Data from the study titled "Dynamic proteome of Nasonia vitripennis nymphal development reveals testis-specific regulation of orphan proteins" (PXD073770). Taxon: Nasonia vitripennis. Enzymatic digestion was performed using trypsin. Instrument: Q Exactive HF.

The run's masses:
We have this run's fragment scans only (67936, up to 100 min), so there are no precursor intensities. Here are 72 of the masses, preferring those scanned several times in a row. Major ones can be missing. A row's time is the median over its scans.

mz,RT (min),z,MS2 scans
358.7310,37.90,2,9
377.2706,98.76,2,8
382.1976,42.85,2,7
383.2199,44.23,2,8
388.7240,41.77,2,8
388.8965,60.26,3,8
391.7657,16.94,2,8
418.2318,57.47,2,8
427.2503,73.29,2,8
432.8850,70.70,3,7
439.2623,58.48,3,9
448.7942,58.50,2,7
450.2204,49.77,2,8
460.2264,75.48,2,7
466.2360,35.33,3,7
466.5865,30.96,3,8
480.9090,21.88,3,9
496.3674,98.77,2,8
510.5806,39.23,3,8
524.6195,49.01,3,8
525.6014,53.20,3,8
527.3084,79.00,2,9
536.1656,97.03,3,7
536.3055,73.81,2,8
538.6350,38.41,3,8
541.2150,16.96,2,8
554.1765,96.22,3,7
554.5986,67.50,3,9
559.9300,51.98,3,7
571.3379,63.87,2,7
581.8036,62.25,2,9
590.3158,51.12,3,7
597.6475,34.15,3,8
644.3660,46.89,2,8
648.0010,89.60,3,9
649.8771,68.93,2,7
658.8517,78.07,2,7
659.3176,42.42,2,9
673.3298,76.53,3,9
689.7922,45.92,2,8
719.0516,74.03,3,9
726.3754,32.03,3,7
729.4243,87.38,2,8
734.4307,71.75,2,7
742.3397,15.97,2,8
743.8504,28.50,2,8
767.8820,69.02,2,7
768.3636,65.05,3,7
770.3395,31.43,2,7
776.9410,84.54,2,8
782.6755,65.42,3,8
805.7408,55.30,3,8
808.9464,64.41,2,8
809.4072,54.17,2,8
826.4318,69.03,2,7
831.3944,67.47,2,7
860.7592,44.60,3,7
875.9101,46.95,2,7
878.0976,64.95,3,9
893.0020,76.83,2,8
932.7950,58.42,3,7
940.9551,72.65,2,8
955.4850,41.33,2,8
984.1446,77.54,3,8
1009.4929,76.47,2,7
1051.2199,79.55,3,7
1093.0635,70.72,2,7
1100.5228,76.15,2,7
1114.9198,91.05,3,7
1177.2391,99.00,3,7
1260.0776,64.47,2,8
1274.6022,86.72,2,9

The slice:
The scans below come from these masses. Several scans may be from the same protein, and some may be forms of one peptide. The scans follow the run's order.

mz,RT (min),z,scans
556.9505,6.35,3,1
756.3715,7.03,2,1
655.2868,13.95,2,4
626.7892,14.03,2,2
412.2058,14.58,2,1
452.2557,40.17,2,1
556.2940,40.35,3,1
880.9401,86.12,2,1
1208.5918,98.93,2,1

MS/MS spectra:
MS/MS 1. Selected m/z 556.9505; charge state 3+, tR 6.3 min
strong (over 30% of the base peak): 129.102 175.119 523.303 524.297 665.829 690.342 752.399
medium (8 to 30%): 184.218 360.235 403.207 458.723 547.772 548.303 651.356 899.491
Leading candidate: LSHHQGQQTQYGKR via the M+1 peak
Assignment confidence: high
Also possible: none
Protein: Uncharacterized protein (A0A7M7Q2A1)
Peak annotations:
m/z 175.119: y_1
m/z 360.235: y_3
m/z 458.723: b_8++
m/z 523.303: y_4
m/z 651.356: y_5
m/z 665.829: y_11++
m/z 752.399: y_6

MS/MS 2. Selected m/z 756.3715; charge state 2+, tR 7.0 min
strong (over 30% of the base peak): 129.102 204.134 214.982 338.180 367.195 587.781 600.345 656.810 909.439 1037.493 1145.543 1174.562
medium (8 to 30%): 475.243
Leading candidate: LSHHQGQQTQYGK
Assignment confidence: high
Also possible: none
Protein: Uncharacterized protein (A0A7M7Q2A1)
Peak annotations:
m/z 129.102: y_1-H2O
m/z 204.134: y_2
m/z 338.180: b_3
m/z 367.195: y_3
m/z 475.243: b_4
m/z 587.781: y_10++
m/z 909.439: y_8
m/z 1037.493: y_9
m/z 1145.543: b_10
m/z 1174.562: y_10

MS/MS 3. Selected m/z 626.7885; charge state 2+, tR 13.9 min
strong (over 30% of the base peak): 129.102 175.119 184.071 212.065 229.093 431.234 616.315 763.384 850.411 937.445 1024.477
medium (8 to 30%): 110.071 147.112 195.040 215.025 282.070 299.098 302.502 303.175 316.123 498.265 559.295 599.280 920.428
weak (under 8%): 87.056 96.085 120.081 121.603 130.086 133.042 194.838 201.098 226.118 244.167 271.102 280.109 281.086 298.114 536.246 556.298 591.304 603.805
Leading candidate: NNSSSFGQQQR
Assignment confidence: very high
Also possible: none
Protein: Uncharacterized protein (A0A7M7Q2A1)
Peak annotations:
m/z 87.056: a_1
m/z 120.081: F immonium
m/z 175.119: y_1
m/z 201.098: a_2
m/z 212.065: b_2-NH3
m/z 229.093: b_2
m/z 298.114: b_3-H2O
m/z 299.098: b_3-NH3
m/z 303.175: y_2
m/z 316.123: b_3
m/z 431.234: y_3
m/z 559.295: y_4
m/z 599.280: y_5-NH3
m/z 616.315: y_5
m/z 763.384: y_6
m/z 850.411: y_7
m/z 920.428: y_8-NH3
m/z 937.445: y_8
m/z 1024.477: y_9

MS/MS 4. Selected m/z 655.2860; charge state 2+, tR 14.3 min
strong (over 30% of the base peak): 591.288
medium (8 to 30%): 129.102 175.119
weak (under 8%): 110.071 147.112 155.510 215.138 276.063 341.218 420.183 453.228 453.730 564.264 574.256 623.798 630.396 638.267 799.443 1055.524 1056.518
Leading candidate: no confident match

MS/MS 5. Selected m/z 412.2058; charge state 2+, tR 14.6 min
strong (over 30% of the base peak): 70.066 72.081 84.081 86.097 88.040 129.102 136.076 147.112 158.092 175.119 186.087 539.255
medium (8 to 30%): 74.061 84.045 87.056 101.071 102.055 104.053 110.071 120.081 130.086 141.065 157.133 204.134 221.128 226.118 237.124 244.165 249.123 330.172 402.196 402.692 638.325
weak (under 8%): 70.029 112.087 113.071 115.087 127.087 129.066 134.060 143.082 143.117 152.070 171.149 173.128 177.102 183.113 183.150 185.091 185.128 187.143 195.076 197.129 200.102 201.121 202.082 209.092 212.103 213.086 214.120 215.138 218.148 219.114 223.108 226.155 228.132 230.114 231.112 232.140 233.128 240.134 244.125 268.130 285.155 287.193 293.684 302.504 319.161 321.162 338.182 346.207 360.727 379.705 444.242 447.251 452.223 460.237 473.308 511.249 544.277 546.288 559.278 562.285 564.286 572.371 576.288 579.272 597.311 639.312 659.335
Leading candidate: NAVSNYR
Assignment confidence: very high
Also possible: none
Protein: Uncharacterized protein (A0A7M7Q2A1)
Peak annotations:
m/z 72.081: V immonium
m/z 87.056: a_1
m/z 112.087: R-NH3 immonium
m/z 136.076: Y immonium
m/z 158.092: a_2
m/z 175.119: y_1
m/z 186.087: b_2
m/z 268.130: b_3-NH3
m/z 285.155: b_3
m/z 338.182: y_2
m/z 452.223: y_3
m/z 539.255: y_4
m/z 638.325: y_5

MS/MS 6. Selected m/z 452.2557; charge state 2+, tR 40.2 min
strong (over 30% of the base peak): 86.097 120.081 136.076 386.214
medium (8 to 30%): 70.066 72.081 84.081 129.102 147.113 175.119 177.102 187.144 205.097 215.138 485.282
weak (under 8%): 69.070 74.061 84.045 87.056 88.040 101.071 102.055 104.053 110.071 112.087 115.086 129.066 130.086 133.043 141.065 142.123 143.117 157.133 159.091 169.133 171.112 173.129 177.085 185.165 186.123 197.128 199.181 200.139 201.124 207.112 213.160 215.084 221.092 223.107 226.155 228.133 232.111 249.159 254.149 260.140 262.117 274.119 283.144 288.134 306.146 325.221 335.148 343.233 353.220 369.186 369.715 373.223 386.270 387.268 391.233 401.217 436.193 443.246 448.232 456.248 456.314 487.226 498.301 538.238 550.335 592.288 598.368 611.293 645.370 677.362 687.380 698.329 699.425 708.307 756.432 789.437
Leading candidate: FGTLVPNR
Assignment confidence: very high
Also possible: none
Protein: Uncharacterized protein (A0A7M7Q2A1)
Peak annotations:
m/z 70.066: P immonium
m/z 72.081: V immonium
m/z 74.061: T immonium
m/z 86.097: L/I immonium
m/z 87.056: N immonium
m/z 112.087: R-NH3 immonium
m/z 120.081: F immonium
m/z 169.133: internal VP-CO
m/z 175.119: y_1
m/z 177.102: a_2
m/z 185.165: internal LV-CO
m/z 187.144: internal TL-CO
m/z 197.128: internal VP
m/z 205.097: b_2
m/z 213.160: internal LV
m/z 215.138: internal TL
m/z 288.134: b_3-H2O
m/z 306.146: b_3
m/z 369.186: y_3-NH3
m/z 369.715: y_7-H2O++
m/z 386.214: y_3
m/z 401.217: b_4-H2O
m/z 443.246: parent-H2O++
m/z 485.282: y_4
m/z 598.368: y_5
m/z 756.432: y_7

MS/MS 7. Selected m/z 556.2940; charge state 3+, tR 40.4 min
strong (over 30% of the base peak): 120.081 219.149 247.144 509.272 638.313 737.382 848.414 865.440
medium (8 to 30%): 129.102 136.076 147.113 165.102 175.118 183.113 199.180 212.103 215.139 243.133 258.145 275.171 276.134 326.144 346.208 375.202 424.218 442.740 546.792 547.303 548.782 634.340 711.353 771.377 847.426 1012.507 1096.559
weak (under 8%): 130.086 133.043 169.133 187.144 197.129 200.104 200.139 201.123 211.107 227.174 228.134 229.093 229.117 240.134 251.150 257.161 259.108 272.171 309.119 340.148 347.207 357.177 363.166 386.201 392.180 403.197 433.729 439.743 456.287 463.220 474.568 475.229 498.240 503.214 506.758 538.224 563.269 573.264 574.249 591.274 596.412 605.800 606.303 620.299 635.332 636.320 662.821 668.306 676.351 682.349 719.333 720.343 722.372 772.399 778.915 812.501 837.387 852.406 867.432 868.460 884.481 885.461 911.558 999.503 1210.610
Leading candidate: not identified

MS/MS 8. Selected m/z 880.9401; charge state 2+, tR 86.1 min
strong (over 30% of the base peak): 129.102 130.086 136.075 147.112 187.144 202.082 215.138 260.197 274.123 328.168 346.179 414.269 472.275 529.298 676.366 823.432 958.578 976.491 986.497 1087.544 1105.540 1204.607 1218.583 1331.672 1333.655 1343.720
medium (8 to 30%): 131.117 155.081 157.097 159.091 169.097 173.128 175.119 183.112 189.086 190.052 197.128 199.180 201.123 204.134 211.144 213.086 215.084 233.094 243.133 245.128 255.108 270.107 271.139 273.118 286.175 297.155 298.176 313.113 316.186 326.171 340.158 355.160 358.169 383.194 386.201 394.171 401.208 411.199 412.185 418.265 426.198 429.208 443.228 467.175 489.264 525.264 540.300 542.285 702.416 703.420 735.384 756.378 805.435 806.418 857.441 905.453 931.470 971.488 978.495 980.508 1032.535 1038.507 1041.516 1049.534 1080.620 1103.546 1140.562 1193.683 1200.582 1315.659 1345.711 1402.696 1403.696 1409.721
Leading candidate: GVNSALMTYFFGPDLK via the M+1 peak
Assignment confidence: very high
Also possible: none
Protein: EF-hand domain-containing protein (A0A7M7GE24)
Peak annotations:
m/z 129.102: a_2
m/z 130.086: y_1-NH3
m/z 136.075: Y immonium
m/z 147.112: y_1
m/z 155.081: internal GP
m/z 157.097: b_2
m/z 202.082: internal NS
m/z 213.086: internal PD
m/z 215.084: internal MT-H2O
m/z 233.094: internal MT
m/z 255.108: internal NSA-H2O
m/z 260.197: y_2
m/z 270.107: internal GPD
m/z 271.139: b_3
m/z 273.118: internal NSA
m/z 326.171: internal PDL
m/z 328.168: internal LMT-H2O
m/z 340.158: b_4-H2O
m/z 346.179: internal LMT
m/z 358.169: b_4
m/z 383.194: internal GPDL
m/z 386.201: internal NSAL
m/z 411.199: b_5-H2O
m/z 412.185: b_5-NH3
m/z 429.208: b_5
m/z 472.275: y_4
m/z 525.264: b_6-NH3
m/z 529.298: y_5
m/z 542.285: b_6
m/z 676.366: y_6
m/z 756.378: b_8-H2O
m/z 823.432: y_7
m/z 986.497: y_8
m/z 1087.544: y_9
m/z 1200.582: y_10-H2O
m/z 1218.583: y_10
m/z 1331.672: y_11
m/z 1402.696: y_12
m/z 1403.696: y_12 isotope

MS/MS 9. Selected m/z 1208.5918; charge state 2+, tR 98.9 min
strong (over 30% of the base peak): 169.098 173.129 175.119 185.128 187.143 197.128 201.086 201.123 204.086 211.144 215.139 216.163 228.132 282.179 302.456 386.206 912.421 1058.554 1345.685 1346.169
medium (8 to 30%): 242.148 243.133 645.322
Leading candidate: no confident match

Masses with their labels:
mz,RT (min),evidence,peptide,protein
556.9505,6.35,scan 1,LSHHQGQQTQYGKR via the M+1 peak,Uncharacterized protein (A0A7M7Q2A1)
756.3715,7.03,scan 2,LSHHQGQQTQYGK,Uncharacterized protein (A0A7M7Q2A1)
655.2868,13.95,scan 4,unknown,-
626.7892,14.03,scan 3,NNSSSFGQQQR,Uncharacterized protein (A0A7M7Q2A1)
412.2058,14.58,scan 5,NAVSNYR,Uncharacterized protein (A0A7M7Q2A1)
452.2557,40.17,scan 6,FGTLVPNR,Uncharacterized protein (A0A7M7Q2A1)
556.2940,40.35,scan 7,unknown,-
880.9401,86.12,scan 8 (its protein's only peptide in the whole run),GVNSALMTYFFGPDLK via the M+1 peak,EF-hand domain-containing protein (A0A7M7GE24) (rests on one peptide)
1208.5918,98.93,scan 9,unknown,-

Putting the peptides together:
- Scans 1, 2, 3, 5 and 6: 5 peptides of Uncharacterized protein (A0A7M7Q2A1). These scans cover residues 122-129, 670-683, 764-770 and 872-882 of its 976 residues.